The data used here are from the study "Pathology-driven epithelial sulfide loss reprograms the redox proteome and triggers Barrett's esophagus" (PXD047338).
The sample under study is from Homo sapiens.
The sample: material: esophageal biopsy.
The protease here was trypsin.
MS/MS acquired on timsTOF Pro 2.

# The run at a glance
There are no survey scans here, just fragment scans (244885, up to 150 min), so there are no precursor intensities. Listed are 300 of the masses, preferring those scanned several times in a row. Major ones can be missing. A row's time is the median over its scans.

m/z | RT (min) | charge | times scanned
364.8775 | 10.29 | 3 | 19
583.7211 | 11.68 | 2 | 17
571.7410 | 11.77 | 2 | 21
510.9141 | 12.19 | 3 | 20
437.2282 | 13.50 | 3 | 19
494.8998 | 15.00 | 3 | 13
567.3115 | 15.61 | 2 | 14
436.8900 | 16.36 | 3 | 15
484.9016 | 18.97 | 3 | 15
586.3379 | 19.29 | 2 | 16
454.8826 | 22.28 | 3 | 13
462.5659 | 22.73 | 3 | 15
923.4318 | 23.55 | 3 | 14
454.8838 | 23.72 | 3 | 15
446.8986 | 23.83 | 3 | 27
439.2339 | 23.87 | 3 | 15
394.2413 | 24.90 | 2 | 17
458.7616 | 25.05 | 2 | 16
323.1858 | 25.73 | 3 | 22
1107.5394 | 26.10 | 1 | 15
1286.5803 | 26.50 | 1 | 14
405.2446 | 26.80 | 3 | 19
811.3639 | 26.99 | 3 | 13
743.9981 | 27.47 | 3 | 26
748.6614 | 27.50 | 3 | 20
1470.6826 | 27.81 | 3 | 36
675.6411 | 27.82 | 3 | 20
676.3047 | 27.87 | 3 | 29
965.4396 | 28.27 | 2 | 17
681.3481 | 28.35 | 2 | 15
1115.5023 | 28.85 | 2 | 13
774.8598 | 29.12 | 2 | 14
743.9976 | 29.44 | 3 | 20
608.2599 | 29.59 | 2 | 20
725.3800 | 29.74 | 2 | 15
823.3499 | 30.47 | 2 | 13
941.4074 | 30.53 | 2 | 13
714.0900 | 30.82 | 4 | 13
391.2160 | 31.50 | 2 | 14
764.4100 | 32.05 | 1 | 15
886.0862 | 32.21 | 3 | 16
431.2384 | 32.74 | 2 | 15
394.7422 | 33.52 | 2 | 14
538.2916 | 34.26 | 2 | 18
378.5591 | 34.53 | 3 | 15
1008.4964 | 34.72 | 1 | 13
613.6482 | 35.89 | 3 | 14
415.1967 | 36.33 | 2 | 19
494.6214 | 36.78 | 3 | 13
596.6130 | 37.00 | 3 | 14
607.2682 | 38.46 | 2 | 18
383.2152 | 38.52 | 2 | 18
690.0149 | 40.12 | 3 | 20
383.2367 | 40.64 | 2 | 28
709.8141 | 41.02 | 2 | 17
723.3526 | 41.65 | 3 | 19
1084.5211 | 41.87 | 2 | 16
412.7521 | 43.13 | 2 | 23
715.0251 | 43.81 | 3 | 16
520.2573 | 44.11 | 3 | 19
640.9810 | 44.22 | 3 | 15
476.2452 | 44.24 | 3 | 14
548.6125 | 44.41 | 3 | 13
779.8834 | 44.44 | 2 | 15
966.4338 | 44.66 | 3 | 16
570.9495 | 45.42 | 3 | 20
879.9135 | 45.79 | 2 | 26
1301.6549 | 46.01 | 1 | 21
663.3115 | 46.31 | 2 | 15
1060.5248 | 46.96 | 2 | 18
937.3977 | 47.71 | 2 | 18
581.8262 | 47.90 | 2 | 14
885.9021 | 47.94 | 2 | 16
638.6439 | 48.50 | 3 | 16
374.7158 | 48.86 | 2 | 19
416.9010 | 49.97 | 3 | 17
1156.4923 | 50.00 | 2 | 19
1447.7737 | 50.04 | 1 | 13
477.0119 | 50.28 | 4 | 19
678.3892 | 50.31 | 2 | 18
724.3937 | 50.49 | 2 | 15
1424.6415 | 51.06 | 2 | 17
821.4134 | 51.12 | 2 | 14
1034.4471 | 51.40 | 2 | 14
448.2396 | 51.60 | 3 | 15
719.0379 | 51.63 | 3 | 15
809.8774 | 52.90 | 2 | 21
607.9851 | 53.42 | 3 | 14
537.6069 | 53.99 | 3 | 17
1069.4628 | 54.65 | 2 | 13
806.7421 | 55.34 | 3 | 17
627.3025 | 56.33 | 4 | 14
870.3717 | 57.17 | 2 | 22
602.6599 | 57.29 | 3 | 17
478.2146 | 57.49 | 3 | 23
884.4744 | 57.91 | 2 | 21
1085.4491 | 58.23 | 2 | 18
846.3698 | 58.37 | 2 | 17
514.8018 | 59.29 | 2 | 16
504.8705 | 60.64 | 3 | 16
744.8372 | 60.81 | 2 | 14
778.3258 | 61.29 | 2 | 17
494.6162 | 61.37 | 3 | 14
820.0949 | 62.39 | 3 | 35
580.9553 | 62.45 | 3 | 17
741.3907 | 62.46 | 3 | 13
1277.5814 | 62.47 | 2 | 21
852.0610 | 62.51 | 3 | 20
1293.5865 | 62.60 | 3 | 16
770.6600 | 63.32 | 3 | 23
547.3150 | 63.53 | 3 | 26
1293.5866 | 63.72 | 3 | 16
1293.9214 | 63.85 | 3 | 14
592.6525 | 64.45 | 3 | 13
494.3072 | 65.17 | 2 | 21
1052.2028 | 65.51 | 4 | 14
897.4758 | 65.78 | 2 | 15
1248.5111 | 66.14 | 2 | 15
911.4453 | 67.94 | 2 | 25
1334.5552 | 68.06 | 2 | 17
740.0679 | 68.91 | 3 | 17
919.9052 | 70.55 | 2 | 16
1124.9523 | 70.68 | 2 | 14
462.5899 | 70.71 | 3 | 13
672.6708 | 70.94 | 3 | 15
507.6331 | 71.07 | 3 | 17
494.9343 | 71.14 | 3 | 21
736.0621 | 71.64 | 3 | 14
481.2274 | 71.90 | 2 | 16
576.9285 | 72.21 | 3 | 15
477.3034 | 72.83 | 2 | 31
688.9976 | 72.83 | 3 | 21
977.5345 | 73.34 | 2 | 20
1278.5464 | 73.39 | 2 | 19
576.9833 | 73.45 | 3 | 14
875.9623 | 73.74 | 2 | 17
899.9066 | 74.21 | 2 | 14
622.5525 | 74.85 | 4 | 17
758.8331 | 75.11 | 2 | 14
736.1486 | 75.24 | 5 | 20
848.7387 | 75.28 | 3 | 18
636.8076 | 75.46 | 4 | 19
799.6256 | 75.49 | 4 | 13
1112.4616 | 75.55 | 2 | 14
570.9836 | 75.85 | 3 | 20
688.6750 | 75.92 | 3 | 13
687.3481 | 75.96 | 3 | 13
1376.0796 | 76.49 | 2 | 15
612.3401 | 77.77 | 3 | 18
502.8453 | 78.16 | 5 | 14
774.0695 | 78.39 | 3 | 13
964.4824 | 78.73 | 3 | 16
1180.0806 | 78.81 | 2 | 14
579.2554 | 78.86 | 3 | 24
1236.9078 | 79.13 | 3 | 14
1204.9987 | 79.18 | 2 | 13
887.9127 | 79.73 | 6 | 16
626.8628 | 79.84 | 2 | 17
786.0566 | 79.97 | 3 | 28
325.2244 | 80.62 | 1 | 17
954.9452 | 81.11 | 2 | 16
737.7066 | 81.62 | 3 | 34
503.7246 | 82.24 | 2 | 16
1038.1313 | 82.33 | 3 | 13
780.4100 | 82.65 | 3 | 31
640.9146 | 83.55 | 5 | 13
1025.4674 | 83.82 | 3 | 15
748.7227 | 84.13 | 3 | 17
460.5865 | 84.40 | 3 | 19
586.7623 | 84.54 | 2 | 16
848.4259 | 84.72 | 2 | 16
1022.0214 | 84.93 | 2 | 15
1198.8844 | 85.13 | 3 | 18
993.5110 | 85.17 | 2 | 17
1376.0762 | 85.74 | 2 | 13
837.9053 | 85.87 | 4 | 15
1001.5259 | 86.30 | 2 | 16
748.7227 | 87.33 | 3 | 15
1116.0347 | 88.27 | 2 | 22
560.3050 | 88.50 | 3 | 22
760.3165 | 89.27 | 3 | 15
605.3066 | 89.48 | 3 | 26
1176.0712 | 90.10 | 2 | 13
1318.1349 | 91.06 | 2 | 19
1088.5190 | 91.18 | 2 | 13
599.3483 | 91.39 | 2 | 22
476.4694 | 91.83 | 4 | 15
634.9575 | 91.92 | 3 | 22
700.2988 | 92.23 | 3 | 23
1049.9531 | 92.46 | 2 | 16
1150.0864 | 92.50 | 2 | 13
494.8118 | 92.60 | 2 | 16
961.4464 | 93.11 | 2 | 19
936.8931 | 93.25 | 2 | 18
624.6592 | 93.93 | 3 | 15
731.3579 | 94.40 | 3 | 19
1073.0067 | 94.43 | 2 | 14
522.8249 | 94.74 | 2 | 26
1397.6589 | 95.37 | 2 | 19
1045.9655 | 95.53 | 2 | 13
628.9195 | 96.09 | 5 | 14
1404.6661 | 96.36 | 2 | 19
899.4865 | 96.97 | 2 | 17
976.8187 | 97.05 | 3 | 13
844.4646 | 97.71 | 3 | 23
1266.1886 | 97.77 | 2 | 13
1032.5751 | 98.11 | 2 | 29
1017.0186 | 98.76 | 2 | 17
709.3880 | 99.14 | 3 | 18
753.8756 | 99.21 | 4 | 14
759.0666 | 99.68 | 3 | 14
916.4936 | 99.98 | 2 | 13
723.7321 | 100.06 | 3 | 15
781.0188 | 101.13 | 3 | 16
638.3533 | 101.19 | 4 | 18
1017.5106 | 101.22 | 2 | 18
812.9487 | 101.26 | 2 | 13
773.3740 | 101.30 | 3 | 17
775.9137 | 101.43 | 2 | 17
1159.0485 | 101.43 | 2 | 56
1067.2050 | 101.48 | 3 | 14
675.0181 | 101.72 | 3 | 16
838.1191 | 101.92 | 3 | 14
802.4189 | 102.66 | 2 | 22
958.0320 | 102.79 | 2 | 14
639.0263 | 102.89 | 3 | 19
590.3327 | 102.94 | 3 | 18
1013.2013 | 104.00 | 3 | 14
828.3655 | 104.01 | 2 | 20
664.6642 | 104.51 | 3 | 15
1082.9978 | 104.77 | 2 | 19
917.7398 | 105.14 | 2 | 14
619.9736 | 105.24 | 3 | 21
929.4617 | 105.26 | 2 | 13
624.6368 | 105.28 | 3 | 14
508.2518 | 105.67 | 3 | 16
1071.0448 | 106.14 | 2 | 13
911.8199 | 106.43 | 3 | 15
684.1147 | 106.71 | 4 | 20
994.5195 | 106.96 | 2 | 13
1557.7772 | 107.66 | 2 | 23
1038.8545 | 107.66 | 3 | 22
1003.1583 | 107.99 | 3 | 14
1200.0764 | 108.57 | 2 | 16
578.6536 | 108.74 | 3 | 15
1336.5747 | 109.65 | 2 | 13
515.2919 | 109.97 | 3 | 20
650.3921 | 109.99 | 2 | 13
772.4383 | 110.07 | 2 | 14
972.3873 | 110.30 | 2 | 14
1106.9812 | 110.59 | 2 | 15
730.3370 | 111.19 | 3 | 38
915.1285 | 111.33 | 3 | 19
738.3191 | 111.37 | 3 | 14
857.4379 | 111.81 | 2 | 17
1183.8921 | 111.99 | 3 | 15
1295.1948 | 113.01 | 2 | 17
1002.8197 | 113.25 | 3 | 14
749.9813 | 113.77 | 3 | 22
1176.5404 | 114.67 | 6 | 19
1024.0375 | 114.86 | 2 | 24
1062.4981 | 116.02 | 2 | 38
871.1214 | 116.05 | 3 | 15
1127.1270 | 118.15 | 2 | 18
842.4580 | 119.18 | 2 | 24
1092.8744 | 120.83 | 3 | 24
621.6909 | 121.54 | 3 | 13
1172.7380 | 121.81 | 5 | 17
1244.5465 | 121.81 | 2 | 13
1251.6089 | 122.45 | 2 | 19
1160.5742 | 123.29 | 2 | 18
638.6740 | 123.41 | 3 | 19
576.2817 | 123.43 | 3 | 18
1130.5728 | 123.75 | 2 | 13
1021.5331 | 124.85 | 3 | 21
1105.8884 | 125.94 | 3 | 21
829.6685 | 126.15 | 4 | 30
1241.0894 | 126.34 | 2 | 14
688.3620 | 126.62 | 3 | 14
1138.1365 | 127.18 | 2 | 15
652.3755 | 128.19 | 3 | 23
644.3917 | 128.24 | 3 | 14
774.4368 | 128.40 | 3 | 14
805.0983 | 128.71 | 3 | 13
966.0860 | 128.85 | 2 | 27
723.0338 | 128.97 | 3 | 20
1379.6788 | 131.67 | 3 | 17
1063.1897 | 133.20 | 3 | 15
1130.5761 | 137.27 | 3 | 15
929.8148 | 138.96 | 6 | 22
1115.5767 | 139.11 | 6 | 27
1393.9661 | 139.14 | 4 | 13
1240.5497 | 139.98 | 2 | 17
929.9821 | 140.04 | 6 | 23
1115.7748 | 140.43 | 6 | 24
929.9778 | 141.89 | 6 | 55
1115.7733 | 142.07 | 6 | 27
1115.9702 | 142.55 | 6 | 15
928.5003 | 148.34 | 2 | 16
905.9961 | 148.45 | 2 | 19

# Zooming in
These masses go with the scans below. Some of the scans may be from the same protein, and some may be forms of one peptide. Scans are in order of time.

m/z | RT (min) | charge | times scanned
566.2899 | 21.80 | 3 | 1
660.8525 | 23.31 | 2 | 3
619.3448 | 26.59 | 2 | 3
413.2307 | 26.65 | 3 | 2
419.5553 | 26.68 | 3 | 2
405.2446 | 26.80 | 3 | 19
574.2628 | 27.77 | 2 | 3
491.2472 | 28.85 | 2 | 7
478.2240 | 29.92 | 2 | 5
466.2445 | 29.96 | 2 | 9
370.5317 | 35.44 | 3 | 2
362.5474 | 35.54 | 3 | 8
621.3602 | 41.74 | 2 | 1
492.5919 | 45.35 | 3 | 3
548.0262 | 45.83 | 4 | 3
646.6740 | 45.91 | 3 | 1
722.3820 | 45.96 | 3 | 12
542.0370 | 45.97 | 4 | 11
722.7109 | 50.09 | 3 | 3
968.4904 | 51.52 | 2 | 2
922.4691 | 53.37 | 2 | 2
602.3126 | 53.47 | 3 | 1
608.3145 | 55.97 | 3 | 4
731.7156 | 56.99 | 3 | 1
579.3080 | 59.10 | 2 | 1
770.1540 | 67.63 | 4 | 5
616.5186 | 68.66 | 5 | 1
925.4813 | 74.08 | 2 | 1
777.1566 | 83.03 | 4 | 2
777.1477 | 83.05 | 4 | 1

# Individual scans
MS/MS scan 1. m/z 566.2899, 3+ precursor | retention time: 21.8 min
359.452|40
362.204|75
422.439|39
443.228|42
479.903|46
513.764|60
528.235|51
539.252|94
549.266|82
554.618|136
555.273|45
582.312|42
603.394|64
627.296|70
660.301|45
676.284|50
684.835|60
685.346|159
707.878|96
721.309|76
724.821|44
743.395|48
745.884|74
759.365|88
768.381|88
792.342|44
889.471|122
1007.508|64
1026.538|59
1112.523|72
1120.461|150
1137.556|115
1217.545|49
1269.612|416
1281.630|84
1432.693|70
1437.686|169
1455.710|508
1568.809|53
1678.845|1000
Peak labels:
y3: 362.204
y9 2+: 513.764
y5: 603.394
y12 2+: 684.835
y8: 889.471
y9: 1026.538
y10-NH3: 1137.556
y11: 1269.612
b13-NH3: 1432.693
y13-H2O: 1437.686
y13: 1455.710
y14: 1568.809
Top candidate: QISVDQHGDNLKNTK
Probability: 99%
From: Keratin, type II cytoskeletal 4 (KRT4, P19013) (or a close relative), a common contaminant

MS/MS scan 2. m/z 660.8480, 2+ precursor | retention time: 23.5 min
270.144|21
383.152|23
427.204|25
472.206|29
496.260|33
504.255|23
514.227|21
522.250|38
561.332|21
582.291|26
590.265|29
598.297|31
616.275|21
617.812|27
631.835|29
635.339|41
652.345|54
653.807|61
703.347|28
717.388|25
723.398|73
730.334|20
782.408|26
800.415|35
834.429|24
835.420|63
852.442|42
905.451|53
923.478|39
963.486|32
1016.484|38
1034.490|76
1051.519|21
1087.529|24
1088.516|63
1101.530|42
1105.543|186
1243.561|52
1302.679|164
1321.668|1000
Peak labels:
b3-NH3: 270.144
AE(-18.01)AE internal: 383.152
y4-NH3: 522.250
y5-NH3: 635.339
y6: 723.398
b8: 782.408
y7-H2O: 834.429
y7-NH3: 835.420
y7: 852.442
y8: 923.478
y10-H2O: 1087.529
y10-NH3: 1088.516
y10: 1105.543
Top candidate: SKAE(-18.01)AEALYQTK
Probability: 40%
Close rivals: something else (60%)
From: Keratin, type II cytoskeletal 4 (KRT4, P19013) (or a close relative), a common contaminant, if the peptide is right

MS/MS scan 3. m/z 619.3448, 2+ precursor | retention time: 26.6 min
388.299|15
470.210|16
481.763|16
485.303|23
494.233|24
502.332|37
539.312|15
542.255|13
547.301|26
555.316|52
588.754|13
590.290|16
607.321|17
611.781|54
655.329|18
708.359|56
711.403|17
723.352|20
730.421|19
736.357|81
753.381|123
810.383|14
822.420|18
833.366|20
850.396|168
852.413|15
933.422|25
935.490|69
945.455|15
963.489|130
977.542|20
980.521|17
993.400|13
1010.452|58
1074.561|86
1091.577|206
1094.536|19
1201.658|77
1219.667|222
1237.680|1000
Peak labels:
y3: 388.299
y4-NH3: 485.303
b4: 494.233
y4: 502.332
b5-NH3: 590.290
b5: 607.321
a6: 708.359
b6: 736.357
b7-NH3: 833.366
b7: 850.396
a8: 935.490
b8-H2O: 945.455
b8: 963.489
b9-NH3: 1074.561
b9: 1091.577
prec: 1237.680
Top candidate: LRAEIENIKK with an aluminium ion in place of three protons (+23.958 Da) (unlocalised)
Probability: 90%
From: Keratin, type II cytoskeletal 4 (KRT4, P19013) (or a close relative), a common contaminant

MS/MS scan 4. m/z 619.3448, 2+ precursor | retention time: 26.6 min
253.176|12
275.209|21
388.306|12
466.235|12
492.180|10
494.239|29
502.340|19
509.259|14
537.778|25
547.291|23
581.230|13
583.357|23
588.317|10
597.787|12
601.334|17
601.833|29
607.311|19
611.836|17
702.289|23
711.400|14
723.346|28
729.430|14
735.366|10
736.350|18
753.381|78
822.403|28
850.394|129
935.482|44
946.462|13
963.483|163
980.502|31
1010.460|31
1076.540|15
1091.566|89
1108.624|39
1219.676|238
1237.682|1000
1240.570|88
Same precursor as scan 3 and at about the same time. A modification may sit on another residue here, which would move the fragments between the two sites. The peaks in common include that scan's b6, b7, b8, b9 and y4.
Peak labels:
y2: 275.209
y4: 502.340
b9-NH3 2+: 537.778
b5: 583.357
b6: 736.350
a7: 822.403
b7: 850.394
a8: 935.482
b8-NH3: 946.462
b8: 963.483
b9: 1091.566
prec: 1237.682
Top candidate: LRAEIENIKK, carrying an aluminium ion in place of three protons (+23.958 Da) at an undetermined site
Probability: 90%
From: Keratin, type II cytoskeletal 4 (KRT4, P19013) (or a close relative), a common contaminant

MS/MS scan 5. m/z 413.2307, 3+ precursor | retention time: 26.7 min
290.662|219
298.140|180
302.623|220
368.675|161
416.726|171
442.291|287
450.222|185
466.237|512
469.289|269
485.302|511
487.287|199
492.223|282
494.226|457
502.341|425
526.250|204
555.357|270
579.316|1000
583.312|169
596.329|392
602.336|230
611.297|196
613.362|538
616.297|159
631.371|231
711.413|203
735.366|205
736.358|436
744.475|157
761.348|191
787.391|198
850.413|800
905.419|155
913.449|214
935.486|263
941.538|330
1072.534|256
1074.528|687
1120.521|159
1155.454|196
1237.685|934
Peak labels:
b6 2+: 368.675
a4: 466.237
y4-NH3: 485.302
b4: 494.226
y4: 502.341
y5-H2O: 613.362
y5: 631.371
b6: 736.358
y6: 744.475
b7: 850.413
prec: 1237.685
Top candidate: LRAEIENIKK with an aluminium ion in place of three protons (+23.958 Da); the site is not settled
Probability: 40%
Close rivals: something else (60%)
From: Keratin, type II cytoskeletal 4 (KRT4, P19013) (or a close relative), a common contaminant, if the peptide is right

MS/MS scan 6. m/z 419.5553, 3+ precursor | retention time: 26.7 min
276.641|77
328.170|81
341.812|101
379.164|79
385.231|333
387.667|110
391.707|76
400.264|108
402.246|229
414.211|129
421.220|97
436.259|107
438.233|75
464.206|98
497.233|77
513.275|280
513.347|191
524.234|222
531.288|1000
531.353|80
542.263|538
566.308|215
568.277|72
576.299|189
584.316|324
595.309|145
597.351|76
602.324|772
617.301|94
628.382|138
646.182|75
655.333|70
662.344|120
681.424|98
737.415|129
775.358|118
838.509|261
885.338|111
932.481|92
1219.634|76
Peak labels:
b6 2+: 328.170
y3: 402.246
y7-NH3 2+: 414.211
y4-H2O: 513.275
y4: 531.288
b5: 542.263
y5-H2O: 584.316
y5: 602.324
b6: 655.333
Top candidate: NT(-18.01)KSEIAELNR
Probability: 15%
Close rivals: NTKS(-18.01)EIAELNR (10%); NTKSE(-18.01)IAELNR (10%); something else (65%)
The peaks do not settle the modification site.
From: Keratin, type II cytoskeletal 4 (KRT4, P19013) (or a close relative), a common contaminant, if the peptide is right

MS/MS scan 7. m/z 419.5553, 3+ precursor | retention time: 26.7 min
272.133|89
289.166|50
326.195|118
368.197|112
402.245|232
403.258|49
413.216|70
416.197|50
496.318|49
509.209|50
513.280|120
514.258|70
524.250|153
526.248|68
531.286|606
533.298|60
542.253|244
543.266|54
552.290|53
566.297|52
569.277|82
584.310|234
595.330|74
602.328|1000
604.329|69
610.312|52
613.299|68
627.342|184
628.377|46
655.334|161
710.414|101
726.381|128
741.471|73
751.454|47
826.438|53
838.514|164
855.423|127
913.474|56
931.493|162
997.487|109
Peak labels:
y2-NH3: 272.133
y2: 289.166
y3: 402.245
b4-H2O: 413.216
y4-H2O: 513.280
y4-NH3: 514.258
b5-H2O: 524.250
y4: 531.286
b5: 542.253
y5-H2O: 584.310
y5: 602.328
a6: 627.342
b6: 655.334
b7: 726.381
y7: 826.438
b8: 855.423
y8: 913.474
Top candidate: NTKSE(-18.01)IAELNR
Probability: 40%
Close rivals: NT(-18.01)KSEIAELNR (30%); NTKS(-18.01)EIAELNR (20%)
The peaks do not settle the modification site.
From: Keratin, type II cytoskeletal 4 (KRT4, P19013) (or a close relative), a common contaminant

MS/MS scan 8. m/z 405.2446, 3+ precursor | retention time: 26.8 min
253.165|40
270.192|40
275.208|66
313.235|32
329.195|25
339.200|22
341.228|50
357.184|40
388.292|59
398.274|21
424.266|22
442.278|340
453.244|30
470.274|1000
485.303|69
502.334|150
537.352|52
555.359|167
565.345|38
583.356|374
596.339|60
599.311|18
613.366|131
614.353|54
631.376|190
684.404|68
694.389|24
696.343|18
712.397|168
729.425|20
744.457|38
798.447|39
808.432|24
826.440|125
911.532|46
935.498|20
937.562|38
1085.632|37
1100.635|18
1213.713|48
Relative to scan 3, this peptide measures about 23.96 Da lighter. Shared peaks include scan 3's y3 and y4. Moved by the same mass: scan 3's b4 to 470.274, b5 to 583.356, b6 to 712.397, b7 to 826.440.
Peak labels:
b2-NH3: 253.165
b2: 270.192
y2: 275.208
a3: 313.235
b3: 341.228
y3: 388.292
a4: 442.278
b4-NH3: 453.244
b4: 470.274
y4-NH3: 485.303
y4: 502.334
a5: 555.359
b5-H2O: 565.345
b5: 583.356
y5-H2O: 613.366
y5-NH3: 614.353
y5: 631.376
a6: 684.404
b6-H2O: 694.389
b6: 712.397
y6: 744.457
a7: 798.447
b7-H2O: 808.432
b7: 826.440
y9: 1100.635
Top candidate: LRAEIENIKK
Probability: 99%
From: Keratin, type II cytoskeletal 4 (KRT4, P19013) (or a close relative), a common contaminant

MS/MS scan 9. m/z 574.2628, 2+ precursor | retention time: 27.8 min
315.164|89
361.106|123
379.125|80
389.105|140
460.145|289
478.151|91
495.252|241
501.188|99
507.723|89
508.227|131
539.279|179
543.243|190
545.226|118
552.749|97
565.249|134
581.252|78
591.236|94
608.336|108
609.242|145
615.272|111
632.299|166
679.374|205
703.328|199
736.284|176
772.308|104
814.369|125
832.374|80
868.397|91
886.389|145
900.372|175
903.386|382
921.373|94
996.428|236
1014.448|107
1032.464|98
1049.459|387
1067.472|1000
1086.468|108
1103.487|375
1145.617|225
Peak labels:
b5-H2O: 478.151
y4: 539.279
prec-H2O 2+: 565.249
a6: 581.252
b6-H2O: 591.236
b6: 609.242
b7: 772.308
b8: 900.372
Top candidate: AEAEALYQTK plus an aluminium ion in place of three protons (+23.958 Da), site not determined
Probability: 35%
Close rivals: something else (65%)
From: Keratin, type II cytoskeletal 4 (KRT4, P19013) (or a close relative), a common contaminant, if the peptide is right

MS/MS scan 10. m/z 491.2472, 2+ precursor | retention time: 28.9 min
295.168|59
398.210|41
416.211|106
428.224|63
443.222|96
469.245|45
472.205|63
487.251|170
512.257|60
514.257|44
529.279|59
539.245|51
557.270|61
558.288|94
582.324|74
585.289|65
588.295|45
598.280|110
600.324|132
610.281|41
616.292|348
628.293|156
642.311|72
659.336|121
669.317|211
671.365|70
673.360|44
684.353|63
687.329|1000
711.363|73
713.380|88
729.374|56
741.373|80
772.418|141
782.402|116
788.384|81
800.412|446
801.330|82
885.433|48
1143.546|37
Peak labels:
y2: 295.168
b4: 416.211
b5-H2O: 469.245
b5: 487.251
a6: 588.295
b6-H2O: 598.280
b6: 616.292
a7: 659.336
b7-H2O: 669.317
b7: 687.329
a8: 772.418
b8-H2O: 782.402
b8: 800.412
Top candidate: SKAEAEALY
Probability: 99%
From: Keratin, type II cytoskeletal 4 (KRT4, P19013) (or a close relative), a common contaminant

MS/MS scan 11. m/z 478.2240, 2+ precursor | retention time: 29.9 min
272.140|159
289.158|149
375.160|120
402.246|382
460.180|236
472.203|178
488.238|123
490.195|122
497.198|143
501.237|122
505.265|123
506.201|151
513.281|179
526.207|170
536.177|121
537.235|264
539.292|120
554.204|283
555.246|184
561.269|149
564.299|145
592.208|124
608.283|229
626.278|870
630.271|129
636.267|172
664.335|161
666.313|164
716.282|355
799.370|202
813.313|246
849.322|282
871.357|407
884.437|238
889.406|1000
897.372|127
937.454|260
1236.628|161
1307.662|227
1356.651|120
Peak labels:
y2: 289.158
y3: 402.246
a5: 526.207
y4-H2O: 537.235
b5: 554.204
y4: 555.246
y5: 626.278
Top candidate: SEIAELNR and an aluminium ion in place of three protons (+23.958 Da), position not fixed by the fragments
Probability: 90%
From: Keratin, type II cytoskeletal 4 (KRT4, P19013) (or a close relative), a common contaminant

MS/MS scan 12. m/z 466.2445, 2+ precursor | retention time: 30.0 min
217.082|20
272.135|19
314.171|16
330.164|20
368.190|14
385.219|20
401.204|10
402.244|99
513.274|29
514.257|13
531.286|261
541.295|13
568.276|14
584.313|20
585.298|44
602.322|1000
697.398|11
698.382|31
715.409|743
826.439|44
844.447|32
Against scan 11, the neutral mass is about 23.96 Da lighter. Recurring here: scan 11's y3. Shifted by that mass: scan 11's y4 to 531.286, y5 to 602.322.
Peak labels:
b2: 217.082
y2-NH3: 272.135
EIA internal: 314.171
b3: 330.164
y3-NH3: 385.219
b4: 401.204
y3: 402.244
y4-H2O: 513.274
y4-NH3: 514.257
y4: 531.286
y5-H2O: 584.313
y5-NH3: 585.298
y5: 602.322
y6-H2O: 697.398
y6-NH3: 698.382
y6: 715.409
y7-H2O: 826.439
y7: 844.447
Top candidate: SEIAELNR
Probability: 99%
From: Keratin, type II cytoskeletal 4 (KRT4, P19013) (or a close relative), a common contaminant

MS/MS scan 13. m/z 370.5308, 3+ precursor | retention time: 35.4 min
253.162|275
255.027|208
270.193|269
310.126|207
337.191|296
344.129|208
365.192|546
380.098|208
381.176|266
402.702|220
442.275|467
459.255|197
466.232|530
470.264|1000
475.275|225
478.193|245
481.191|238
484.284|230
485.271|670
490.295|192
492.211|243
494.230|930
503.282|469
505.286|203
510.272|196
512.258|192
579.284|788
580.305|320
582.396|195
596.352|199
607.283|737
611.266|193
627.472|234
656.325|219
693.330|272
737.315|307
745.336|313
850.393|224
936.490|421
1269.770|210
Peak labels:
b2-NH3: 253.162
b2: 270.193
a4: 466.232
IENI internal: 470.264
y4-H2O: 485.271
b4: 494.230
y4: 503.282
b7: 850.393
Top candidate: LRAEIENIK, carrying an aluminium ion in place of three protons (+23.958 Da) at an undetermined site
Probability: 90%
From: Keratin, type II cytoskeletal 4 (KRT4, P19013) (or a close relative), a common contaminant

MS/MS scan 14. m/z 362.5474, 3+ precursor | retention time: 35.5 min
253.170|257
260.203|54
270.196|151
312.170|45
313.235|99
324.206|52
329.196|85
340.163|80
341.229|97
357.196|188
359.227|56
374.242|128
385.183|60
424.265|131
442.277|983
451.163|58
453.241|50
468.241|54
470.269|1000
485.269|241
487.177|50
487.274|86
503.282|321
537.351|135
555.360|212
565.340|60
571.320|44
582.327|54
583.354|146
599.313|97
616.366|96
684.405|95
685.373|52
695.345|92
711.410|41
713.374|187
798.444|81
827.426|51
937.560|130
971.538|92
Compared with scan 13, this peptide measures about 23.95 Da lighter. Recurring here: scan 13's b2 and y4. Shifted by that mass: scan 13's b4 to 470.269.
Peak labels:
b2-NH3: 253.170
b2: 270.196
a3: 313.235
b3-NH3: 324.206
b3: 341.229
y3: 374.242
a4: 442.277
b4-NH3: 453.241
b4: 470.269
y4-H2O: 485.269
y4: 503.282
a5: 555.360
b5-H2O: 565.340
b5: 583.354
y5: 616.366
y7-H2O: 798.444
Top candidate: LRAEIENIK
Probability: 99%
From: Keratin, type II cytoskeletal 4 (KRT4, P19013) (or a close relative), a common contaminant

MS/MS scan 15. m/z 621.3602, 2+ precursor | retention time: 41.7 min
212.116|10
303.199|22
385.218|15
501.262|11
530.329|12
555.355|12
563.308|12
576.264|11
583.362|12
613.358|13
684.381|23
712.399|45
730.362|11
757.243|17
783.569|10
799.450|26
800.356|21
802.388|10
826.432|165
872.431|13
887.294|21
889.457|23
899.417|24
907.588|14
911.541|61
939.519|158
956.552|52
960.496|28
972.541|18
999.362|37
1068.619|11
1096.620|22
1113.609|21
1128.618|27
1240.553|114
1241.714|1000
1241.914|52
Relative to scan 8, the neutral mass is about 27.99 Da heavier. Recurring here: that scan's b5, b6 and b7. Moved by the same mass: scan 8's y2 to 303.199, y4 to 530.329, y9 to 1128.618.
Peak labels:
y2: 303.199
y4: 530.329
a5: 555.355
b5: 583.362
b6: 712.399
b7: 826.432
b8: 939.519
y8: 972.541
y9: 1128.618
prec: 1241.714
Top candidate: LRAEIENIK(+27.99)K
Probability: 70%
Close rivals: LRAEIENIKK(+27.99) (20%)
The peaks do not settle the modification site.
From: Keratin, type II cytoskeletal 4 (KRT4, P19013) (or a close relative), a common contaminant

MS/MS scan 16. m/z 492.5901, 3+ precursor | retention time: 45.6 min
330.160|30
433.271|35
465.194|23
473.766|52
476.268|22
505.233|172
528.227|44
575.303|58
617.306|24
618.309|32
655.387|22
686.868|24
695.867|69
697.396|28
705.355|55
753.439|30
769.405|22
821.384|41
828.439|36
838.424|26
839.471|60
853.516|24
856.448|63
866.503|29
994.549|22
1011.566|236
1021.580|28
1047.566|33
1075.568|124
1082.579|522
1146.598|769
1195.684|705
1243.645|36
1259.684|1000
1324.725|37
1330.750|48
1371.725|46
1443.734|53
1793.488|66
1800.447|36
Against scan 12, this peptide measures about 544.27 Da heavier. Recurring here: scan 12's b3. Moved by the same mass: that scan's y4 to 1075.568 (y8 here), y5 to 1146.598 (y9 here), y6 to 1259.684 (y10 here).
Peak labels:
b3: 330.160
y7 2+: 473.766
y8-CH4SO: 1011.566
y8: 1075.568
y9: 1146.598
y10-CH4SO: 1195.684
y10: 1259.684
y11-CH4SO: 1324.725
y11-NH3: 1371.725
Top candidate: SEIAELNRM(+15.99)IQR
Probability: 80%
Close rivals: something else (20%)
From: Keratin, type II cytoskeletal 4 (KRT4, P19013) (or a close relative), a common contaminant, if the peptide is right

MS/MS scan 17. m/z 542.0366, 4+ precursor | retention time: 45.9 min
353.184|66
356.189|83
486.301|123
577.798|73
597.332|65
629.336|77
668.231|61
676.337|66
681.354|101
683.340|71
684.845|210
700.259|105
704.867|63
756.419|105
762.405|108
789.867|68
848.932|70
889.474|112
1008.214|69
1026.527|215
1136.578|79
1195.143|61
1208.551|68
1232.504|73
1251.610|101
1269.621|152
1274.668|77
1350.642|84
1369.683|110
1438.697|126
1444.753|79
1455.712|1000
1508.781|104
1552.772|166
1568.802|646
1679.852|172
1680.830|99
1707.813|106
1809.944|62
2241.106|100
Relative to scan 1, this peptide measures about 468.27 Da heavier. Shared peaks include that scan's y8, y9, y11, y12 2+, y13 and y14.
Peak labels:
b3: 356.189
y10 2+: 577.798
b5: 597.332
y12-NH3 2+: 676.337
y12 2+: 684.845
y15 2+: 848.932
y8: 889.474
y9: 1026.527
y10-H2O: 1136.578
y11-H2O: 1251.610
y11: 1269.621
y13-NH3: 1438.697
y13: 1455.712
y14: 1568.802
y15-NH3: 1679.852
y16: 1809.944
Top candidate: VQQLQISVDQHGDNLKNTK
Probability: 99%
From: Keratin, type II cytoskeletal 4 (KRT4, P19013) (or a close relative), a common contaminant

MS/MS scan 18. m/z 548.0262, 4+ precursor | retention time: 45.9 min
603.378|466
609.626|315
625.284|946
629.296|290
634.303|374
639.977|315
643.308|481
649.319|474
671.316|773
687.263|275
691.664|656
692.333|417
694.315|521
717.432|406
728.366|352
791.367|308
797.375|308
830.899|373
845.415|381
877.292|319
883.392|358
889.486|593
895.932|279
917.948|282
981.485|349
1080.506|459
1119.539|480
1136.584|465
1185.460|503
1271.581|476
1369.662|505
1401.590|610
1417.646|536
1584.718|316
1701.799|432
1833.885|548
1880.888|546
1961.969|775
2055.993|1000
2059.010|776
Peak labels: nothing assigned
Top candidate: no confident match

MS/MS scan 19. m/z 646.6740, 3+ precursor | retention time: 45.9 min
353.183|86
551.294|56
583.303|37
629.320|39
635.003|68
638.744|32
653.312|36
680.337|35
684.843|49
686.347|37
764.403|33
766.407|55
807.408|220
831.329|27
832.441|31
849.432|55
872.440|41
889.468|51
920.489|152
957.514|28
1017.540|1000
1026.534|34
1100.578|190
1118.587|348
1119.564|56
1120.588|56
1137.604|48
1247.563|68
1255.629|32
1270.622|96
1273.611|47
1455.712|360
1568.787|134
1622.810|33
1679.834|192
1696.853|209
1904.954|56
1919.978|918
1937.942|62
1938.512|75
Relative to scan 17, the neutral mass is about 227.12 Da lighter. Recurring here: scan 17's y8, y9, y12 2+, y13 and y14.
Peak labels:
b3-NH3: 353.183
y12 2+: 684.843
b7-H2O: 766.407
y7: 832.441
y8-NH3: 872.440
y8: 889.468
y9: 1026.534
y13: 1455.712
y14: 1568.787
y15-NH3: 1679.834
y15: 1696.853
Top candidate: QLQISVDQHGDNLKNTK
Probability: 90%
From: Keratin, type II cytoskeletal 4 (KRT4, P19013) (or a close relative), a common contaminant

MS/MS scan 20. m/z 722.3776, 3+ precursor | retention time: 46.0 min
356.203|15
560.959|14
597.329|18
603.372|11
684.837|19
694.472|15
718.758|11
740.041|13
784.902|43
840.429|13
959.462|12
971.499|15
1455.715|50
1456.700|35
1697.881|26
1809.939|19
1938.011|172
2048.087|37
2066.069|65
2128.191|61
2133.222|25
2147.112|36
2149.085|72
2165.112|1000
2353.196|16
Same neutral mass as scan 17, at another charge and at about the same time. The peaks in common include scan 17's b5, y12 2+, y13 and y16.
Peak labels:
b5: 597.329
y5: 603.372
y12 2+: 684.837
y14 2+: 784.902
y15-NH3 2+: 840.429
y13: 1455.715
y16: 1809.939
y17: 1938.011
y18-H2O: 2048.087
y18: 2066.069
prec: 2165.112
Top candidate: VQQLQISVDQHGDNLKNTK
Probability: 90%
From: Keratin, type II cytoskeletal 4 (KRT4, P19013) (or a close relative), a common contaminant

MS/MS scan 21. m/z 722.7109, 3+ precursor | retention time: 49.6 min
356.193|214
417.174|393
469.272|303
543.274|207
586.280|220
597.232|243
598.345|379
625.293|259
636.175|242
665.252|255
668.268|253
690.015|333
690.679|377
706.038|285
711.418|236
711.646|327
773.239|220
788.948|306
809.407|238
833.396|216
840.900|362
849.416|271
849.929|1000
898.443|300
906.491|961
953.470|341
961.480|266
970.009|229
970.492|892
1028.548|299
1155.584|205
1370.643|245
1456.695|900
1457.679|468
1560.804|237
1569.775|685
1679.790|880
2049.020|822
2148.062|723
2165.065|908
Peak labels:
b3: 356.193
b4: 469.272
y15-NH3 2+: 840.900
y15 2+: 849.416
y17-NH3 2+: 961.480
y17 2+: 970.009
y10: 1155.584
y13: 1456.695
y14: 1569.775
y18-H2O: 2049.020
Top candidate: VQQLQISVDQHGDNLKN(+0.98)TK
Probability: 35%
Close rivals: VQQLQISVDQHGDN(+0.98)LKNTK (20%); VQQLQISVDQ(+0.98)HGDNLKNTK (15%); something else (30%)
The peaks do not settle the modification site.
From: Keratin, type II cytoskeletal 4 (KRT4, P19013) (or a close relative), a common contaminant, if the peptide is right

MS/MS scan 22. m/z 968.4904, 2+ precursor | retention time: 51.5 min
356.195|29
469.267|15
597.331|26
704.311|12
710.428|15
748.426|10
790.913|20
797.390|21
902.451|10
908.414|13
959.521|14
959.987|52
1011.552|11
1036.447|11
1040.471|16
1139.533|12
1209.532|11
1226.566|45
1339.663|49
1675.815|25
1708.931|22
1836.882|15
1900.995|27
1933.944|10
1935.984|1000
Against scan 17, this peptide measures about 229.15 Da lighter. The peaks in common include that scan's b3 and b5. Shifted by that mass: that scan's y9 to 797.390 (y7 here), y11 to 1040.471 (y9 here), y13 to 1226.566 (y11 here), y14 to 1339.663 (y12 here).
Peak labels:
b3: 356.195
b5: 597.331
b6: 710.428
y14 2+: 790.913
y7: 797.390
y8-NH3: 908.414
prec-NH3 2+: 959.987
b9: 1011.552
y9: 1040.471
y10: 1139.533
y11-NH3: 1209.532
y11: 1226.566
y12: 1339.663
b15: 1675.815
prec: 1935.984
Top candidate: VQQLQISVDQHGDNLKN
Probability: 99%
From: Keratin, type II cytoskeletal 4 (KRT4, P19013) (or a close relative), a common contaminant

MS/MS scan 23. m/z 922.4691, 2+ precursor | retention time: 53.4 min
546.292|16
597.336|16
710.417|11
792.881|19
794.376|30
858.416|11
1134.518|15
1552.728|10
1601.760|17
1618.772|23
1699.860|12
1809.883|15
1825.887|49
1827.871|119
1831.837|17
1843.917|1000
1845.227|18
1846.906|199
Peak labels:
y5: 546.292
b5: 597.336
b6: 710.417
b14 2+: 792.881
y7-NH3: 794.376
y10: 1134.518
Top candidate: VQQLQISVDQHGDNLK + a sodium ion in place of a proton (+21.982 Da) (site open)
Probability: 40%
Close rivals: something else (60%)
From: Keratin, type II cytoskeletal 4 (KRT4, P19013) (or a close relative), a common contaminant, if the peptide is right

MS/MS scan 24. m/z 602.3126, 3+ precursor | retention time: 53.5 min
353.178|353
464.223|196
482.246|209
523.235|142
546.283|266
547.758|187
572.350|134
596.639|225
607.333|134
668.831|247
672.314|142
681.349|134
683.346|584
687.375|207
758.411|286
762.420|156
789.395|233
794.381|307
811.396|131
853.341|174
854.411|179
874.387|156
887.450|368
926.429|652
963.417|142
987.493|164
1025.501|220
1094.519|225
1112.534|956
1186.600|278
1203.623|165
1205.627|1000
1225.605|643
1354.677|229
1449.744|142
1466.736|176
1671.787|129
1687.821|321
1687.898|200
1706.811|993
Peak labels:
QLQ(-17.03) internal: 353.178
y5: 546.283
y10-H2O 2+: 547.758
prec-NH3 3+: 596.639
y12 2+: 668.831
y6: 683.346
b7-H2O: 762.420
y14 2+: 789.395
y7-NH3: 794.381
y7: 811.396
y8: 926.429
y9: 1025.501
y10-H2O: 1094.519
y10: 1112.534
y11: 1225.605
y13: 1449.744
y15-H2O: 1687.821
Top candidate: VQQLQ(-17.03)ISVDQHGDNLK
Probability: 65%
Close rivals: VQQ(-17.03)LQISVDQHGDNLK (10%); something else (25%)
The peaks do not settle the modification site.
From: Keratin, type II cytoskeletal 4 (KRT4, P19013) (or a close relative), a common contaminant, if the peptide is right

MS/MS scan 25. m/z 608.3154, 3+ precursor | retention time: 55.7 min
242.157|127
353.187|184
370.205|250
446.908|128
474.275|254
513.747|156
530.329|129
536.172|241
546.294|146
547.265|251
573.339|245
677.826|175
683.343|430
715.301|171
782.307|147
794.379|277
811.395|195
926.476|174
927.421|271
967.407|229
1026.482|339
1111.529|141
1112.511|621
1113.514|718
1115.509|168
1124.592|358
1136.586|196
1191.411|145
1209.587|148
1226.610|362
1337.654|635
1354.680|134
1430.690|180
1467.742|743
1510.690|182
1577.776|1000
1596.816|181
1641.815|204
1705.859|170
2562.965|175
Against scan 22, this peptide measures about 113.04 Da lighter. Shifted by that mass: scan 22's y9 to 927.421 (y8 here), y10 to 1026.482 (y9 here), y11 to 1113.514 (y10 here), y12 to 1226.610 (y11 here).
Peak labels:
y9 2+: 513.747
y5: 546.294
y12 2+: 677.826
y6: 683.343
y7-H2O: 794.379
y8: 927.421
y9: 1026.482
y10: 1113.514
y11-NH3: 1209.587
y11: 1226.610
y12-NH3: 1337.654
y12: 1354.680
y13: 1467.742
y14-H2O: 1577.776
y15-H2O: 1705.859
Top candidate: VQQLQISVDQ(+0.98)HGDNLK
Probability: 80%
Close rivals: something else (20%)
From: Keratin, type II cytoskeletal 4 (KRT4, P19013) (or a close relative), a common contaminant, if the peptide is right

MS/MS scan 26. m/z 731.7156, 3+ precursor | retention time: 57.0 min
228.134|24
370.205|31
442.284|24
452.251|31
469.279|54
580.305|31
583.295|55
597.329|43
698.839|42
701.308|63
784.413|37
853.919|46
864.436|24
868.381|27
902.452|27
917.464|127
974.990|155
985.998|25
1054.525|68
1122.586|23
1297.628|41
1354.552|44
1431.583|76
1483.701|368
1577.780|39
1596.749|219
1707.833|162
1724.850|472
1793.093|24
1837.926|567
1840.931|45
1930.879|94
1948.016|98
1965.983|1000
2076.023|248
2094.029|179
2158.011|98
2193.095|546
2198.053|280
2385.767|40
Compared with scan 17, this peptide measures about 28.01 Da heavier. Recurring here: that scan's b5. Moved by the same mass, divided by the ion's charge: that scan's y8 to 917.464, y9 to 1054.525, y11 to 1297.628, y12 2+ to 698.839, y13 to 1483.701.
Peak labels:
b2: 228.134
QQL internal: 370.205
b4-NH3: 452.251
b4: 469.279
b5-NH3: 580.305
b5: 597.329
y12 2+: 698.839
y15-H2O 2+: 853.919
y8: 917.464
y17-NH3 2+: 974.990
y9: 1054.525
b10-NH3: 1122.586
y11: 1297.628
y13: 1483.701
y15-NH3: 1707.833
y15: 1724.850
y16: 1837.926
y17-H2O: 1948.016
y17: 1965.983
y18-H2O: 2076.023
y18: 2094.029
Top candidate: VQQLQISVDQHGDNLK(+27.99)NTK
Probability: 60%
Close rivals: VQQLQISVDQHGDNLKNT(+27.99)K (20%); something else (20%)
The peaks do not settle the modification site.
From: Keratin, type II cytoskeletal 4 (KRT4, P19013) (or a close relative), a common contaminant, if the peptide is right

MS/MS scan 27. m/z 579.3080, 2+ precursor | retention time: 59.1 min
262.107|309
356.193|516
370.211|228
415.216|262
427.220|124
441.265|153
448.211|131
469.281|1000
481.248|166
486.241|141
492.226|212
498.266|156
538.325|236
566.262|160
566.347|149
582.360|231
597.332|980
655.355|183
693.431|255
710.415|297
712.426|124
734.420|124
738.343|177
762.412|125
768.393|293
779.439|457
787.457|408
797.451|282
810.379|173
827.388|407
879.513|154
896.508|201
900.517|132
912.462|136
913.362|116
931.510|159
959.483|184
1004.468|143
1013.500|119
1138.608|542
Against scan 22, the neutral mass is about 778.36 Da lighter. The peaks in common include scan 22's b3, b5 and b6. Shifted by that mass: scan 22's y9 to 262.107 (y2 here), y11 to 448.211 (y4 here).
Peak labels:
y2: 262.107
b3: 356.193
QQL internal: 370.211
ISVD internal: 415.216
y4: 448.211
b4: 469.281
QQLQ internal: 498.266
b5: 597.332
b6: 710.415
b7-H2O: 779.439
b7: 797.451
b8: 896.508
y8-H2O: 912.462
Top candidate: VQQLQISVDQ
Probability: 98%
From: Keratin, type II cytoskeletal 4 (KRT4, P19013) (or a close relative), a common contaminant

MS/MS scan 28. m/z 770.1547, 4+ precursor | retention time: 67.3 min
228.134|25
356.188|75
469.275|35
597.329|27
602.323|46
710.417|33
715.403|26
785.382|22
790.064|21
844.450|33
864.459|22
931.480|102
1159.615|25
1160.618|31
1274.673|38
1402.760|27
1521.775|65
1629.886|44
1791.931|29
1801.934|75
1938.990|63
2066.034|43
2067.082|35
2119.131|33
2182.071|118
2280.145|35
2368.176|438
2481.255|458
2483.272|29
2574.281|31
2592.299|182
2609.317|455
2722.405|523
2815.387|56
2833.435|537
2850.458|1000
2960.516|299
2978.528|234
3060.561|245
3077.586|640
Against scan 17, this peptide measures about 912.47 Da heavier. Shared peaks include scan 17's b3 and b5. Moved by the same mass: scan 17's y8 to 1801.934 (y16 here), y9 to 1938.990 (y17 here), y11 to 2182.071 (y19 here), y13 to 2368.176 (y21 here), y14 to 2481.255 (y22 here).
Peak labels:
b2: 228.134
b3: 356.188
b4: 469.275
b5: 597.329
y5: 602.323
b6: 710.417
y6: 715.403
y21 3+: 790.064
y7: 844.450
y8: 931.480
y10: 1160.618
y11: 1274.673
y12: 1402.760
y14: 1629.886
y16: 1801.934
y17: 1938.990
y19: 2182.071
y21: 2368.176
y22: 2481.255
y23-NH3: 2592.299
y23: 2609.317
y24: 2722.405
y25-NH3: 2833.435
y25: 2850.458
y26-H2O: 2960.516
y26: 2978.528
prec: 3077.586
Top candidate: VQQLQISVDQHGDNLKNTKSEIAELNR
Probability: 99%
From: Keratin, type II cytoskeletal 4 (KRT4, P19013) (or a close relative), a common contaminant

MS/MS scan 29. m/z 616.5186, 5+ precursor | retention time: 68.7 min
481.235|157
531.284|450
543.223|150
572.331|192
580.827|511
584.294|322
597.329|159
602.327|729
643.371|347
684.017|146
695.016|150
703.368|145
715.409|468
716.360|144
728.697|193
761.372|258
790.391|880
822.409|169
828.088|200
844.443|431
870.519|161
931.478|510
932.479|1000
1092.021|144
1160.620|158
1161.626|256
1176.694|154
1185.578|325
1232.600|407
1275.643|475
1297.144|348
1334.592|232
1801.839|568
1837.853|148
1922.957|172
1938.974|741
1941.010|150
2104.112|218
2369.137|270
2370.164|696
Against scan 28, this peptide measures about 0.97 Da heavier. Shared peaks include scan 28's b5, y5, y6, y7, y8 and y10. Moved by the same mass, divided by the ion's charge: that scan's y11 to 1275.643, y21 to 2369.137, y21 3+ to 790.391.
Peak labels:
y4: 531.284
y10 2+: 580.827
b5: 597.329
y5: 602.327
y6: 715.409
b13-NH3 2+: 716.360
y20 3+: 761.372
y21 3+: 790.391
y22 3+: 828.088
y7: 844.443
y8: 931.478
y19 2+: 1092.021
y10: 1160.620
y22-H2O 2+: 1232.600
y11: 1275.643
y23-NH3 2+: 1297.144
y17-NH3: 1922.957
y21: 2369.137
Top candidate: VQQLQISVDQHGDNLKN(+0.98)TKSEIAELNR
Probability: 85%
Close rivals: something else (15%)
From: Keratin, type II cytoskeletal 4 (KRT4, P19013) (or a close relative), a common contaminant

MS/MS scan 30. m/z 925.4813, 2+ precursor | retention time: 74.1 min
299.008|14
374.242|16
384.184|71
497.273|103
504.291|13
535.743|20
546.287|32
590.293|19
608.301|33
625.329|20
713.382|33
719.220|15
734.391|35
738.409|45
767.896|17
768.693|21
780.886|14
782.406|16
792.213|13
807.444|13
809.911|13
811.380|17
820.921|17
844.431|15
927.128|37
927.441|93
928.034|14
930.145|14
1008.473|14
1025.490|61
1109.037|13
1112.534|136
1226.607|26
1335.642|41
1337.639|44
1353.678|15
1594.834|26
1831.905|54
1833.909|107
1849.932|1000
Peak labels:
y3: 374.242
b3: 384.184
b4: 497.273
y5: 546.287
b5-NH3: 608.301
b5: 625.329
b6: 738.409
b7-H2O: 807.444
y9-NH3: 1008.473
y9: 1025.490
y10: 1112.534
y12-H2O: 1335.642
y12: 1353.678
y14: 1594.834
prec: 1849.932
Top candidate: (+27.99)-VQQLQISVDQHGDNLK
Probability: 85%
Close rivals: something else (15%)
From: Keratin, type II cytoskeletal 4 (KRT4, P19013) (or a close relative), a common contaminant

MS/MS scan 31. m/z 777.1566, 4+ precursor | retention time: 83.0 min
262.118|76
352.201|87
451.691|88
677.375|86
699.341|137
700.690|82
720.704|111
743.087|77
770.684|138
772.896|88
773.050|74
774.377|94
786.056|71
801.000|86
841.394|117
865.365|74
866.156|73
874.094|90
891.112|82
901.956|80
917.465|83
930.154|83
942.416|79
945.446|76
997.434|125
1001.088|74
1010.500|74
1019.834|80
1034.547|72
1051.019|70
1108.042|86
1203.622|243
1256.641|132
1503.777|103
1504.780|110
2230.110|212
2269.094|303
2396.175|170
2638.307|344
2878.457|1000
Peak labels: nothing assigned
Top candidate: none found

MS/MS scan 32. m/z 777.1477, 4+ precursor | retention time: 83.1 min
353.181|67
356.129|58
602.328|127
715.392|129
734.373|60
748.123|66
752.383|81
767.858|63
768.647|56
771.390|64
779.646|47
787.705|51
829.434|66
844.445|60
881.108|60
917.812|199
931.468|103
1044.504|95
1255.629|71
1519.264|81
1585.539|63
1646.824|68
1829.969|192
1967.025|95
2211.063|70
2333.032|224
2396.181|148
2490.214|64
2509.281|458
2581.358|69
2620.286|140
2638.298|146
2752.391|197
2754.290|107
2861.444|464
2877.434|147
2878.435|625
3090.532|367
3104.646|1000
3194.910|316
Peak labels:
y5: 602.328
y26 4+: 752.383
y14 2+: 829.434
y7: 844.445
y8: 931.468
y16: 1829.969
y17: 1967.025
y21: 2396.181
y22: 2509.281
y23-NH3: 2620.286
y25-NH3: 2861.444
y25: 2878.435
Top candidate: VQQLQISVDQHGDNLK(+27.99)NTKSEIAELNR
Probability: 15%
Close rivals: VQQLQISVDQHGDNLKNTK(+27.99)SEIAELNR (15%); something else (70%)
The peaks do not settle the modification site.
From: Keratin, type II cytoskeletal 4 (KRT4, P19013) (or a close relative), a common contaminant, if the peptide is right

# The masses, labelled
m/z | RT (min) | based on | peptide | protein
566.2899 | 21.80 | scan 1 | QISVDQHGDNLKNTK | KRT4 (or a close relative), a contaminant
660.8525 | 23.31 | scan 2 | SKAE(-18.01)AEALYQTK (only a guess) | KRT4 (or a close relative), a contaminant, if the peptide is right
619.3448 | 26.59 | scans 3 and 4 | LRAEIENIKK plus an aluminium ion in place of three protons (+23.958 Da), site not determined | KRT4 (or a close relative), a contaminant
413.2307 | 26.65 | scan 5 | LRAEIENIKK plus an aluminium ion in place of three protons (+23.958 Da), site not determined (only a guess) | KRT4 (or a close relative), a contaminant, if the peptide is right
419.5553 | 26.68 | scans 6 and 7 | NTKSE(-18.01)IAELNR (site uncertain) | KRT4 (or a close relative), a contaminant
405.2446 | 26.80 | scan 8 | LRAEIENIKK | KRT4 (or a close relative), a contaminant
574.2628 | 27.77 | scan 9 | AEAEALYQTK with an aluminium ion in place of three protons (+23.958 Da); the site is not settled (only a guess) | KRT4 (or a close relative), a contaminant, if the peptide is right
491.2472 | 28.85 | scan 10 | SKAEAEALY | KRT4 (or a close relative), a contaminant
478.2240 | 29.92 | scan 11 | SEIAELNR and an aluminium ion in place of three protons (+23.958 Da), position not fixed by the fragments | KRT4 (or a close relative), a contaminant
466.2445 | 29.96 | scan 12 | SEIAELNR | KRT4 (or a close relative), a contaminant
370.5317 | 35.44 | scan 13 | LRAEIENIK + an aluminium ion in place of three protons (+23.958 Da) (site open) | KRT4 (or a close relative), a contaminant
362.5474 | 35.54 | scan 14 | LRAEIENIK | KRT4 (or a close relative), a contaminant
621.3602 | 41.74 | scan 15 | LRAEIENIK(+27.99)K (site uncertain) | KRT4 (or a close relative), a contaminant
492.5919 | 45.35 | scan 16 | SEIAELNRM(+15.99)IQR (uncertain) | KRT4 (or a close relative), a contaminant, if the peptide is right
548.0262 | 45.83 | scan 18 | unlabelled | -
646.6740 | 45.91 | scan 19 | QLQISVDQHGDNLKNTK | KRT4 (or a close relative), a contaminant
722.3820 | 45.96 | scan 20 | VQQLQISVDQHGDNLKNTK | KRT4 (or a close relative), a contaminant
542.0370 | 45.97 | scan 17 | VQQLQISVDQHGDNLKNTK | KRT4 (or a close relative), a contaminant
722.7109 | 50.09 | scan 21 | VQQLQISVDQHGDNLKN(+0.98)TK (only a guess) | KRT4 (or a close relative), a contaminant, if the peptide is right
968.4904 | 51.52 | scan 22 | VQQLQISVDQHGDNLKN | KRT4 (or a close relative), a contaminant
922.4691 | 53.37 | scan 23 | VQQLQISVDQHGDNLK with a sodium ion in place of a proton (+21.982 Da) (unlocalised) (only a guess) | KRT4 (or a close relative), a contaminant, if the peptide is right
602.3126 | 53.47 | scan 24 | VQQLQ(-17.03)ISVDQHGDNLK (uncertain) | KRT4 (or a close relative), a contaminant, if the peptide is right
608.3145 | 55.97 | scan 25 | VQQLQISVDQ(+0.98)HGDNLK (uncertain) | KRT4 (or a close relative), a contaminant, if the peptide is right
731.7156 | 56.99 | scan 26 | VQQLQISVDQHGDNLK(+27.99)NTK (uncertain) | KRT4 (or a close relative), a contaminant, if the peptide is right
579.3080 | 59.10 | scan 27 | VQQLQISVDQ | KRT4 (or a close relative), a contaminant
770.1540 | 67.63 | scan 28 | VQQLQISVDQHGDNLKNTKSEIAELNR | KRT4 (or a close relative), a contaminant
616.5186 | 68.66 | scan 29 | VQQLQISVDQHGDNLKN(+0.98)TKSEIAELNR | KRT4 (or a close relative), a contaminant
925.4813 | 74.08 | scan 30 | (+27.99)-VQQLQISVDQHGDNLK | KRT4 (or a close relative), a contaminant
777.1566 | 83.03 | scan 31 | unlabelled | -
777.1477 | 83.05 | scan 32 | VQQLQISVDQHGDNLK(+27.99)NTKSEIAELNR (only a guess) | KRT4 (or a close relative), a contaminant, if the peptide is right

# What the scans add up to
- Scans 1, 3, 4, 7, 8, 10, 11, 12, 13, 14, 15, 17, 19, 20, 22, 27, 28, 29 and 30: 12 peptides of Keratin, type II cytoskeletal 4 (KRT4, P19013), a common contaminant. These scans cover residues 322-330, 334-360 and 365-374 of its 520 residues. 1 of the peptides could also come from a close relative. Scans 2, 5, 6, 9, 16, 21, 23, 24, 25, 26 and 32 may belong here too.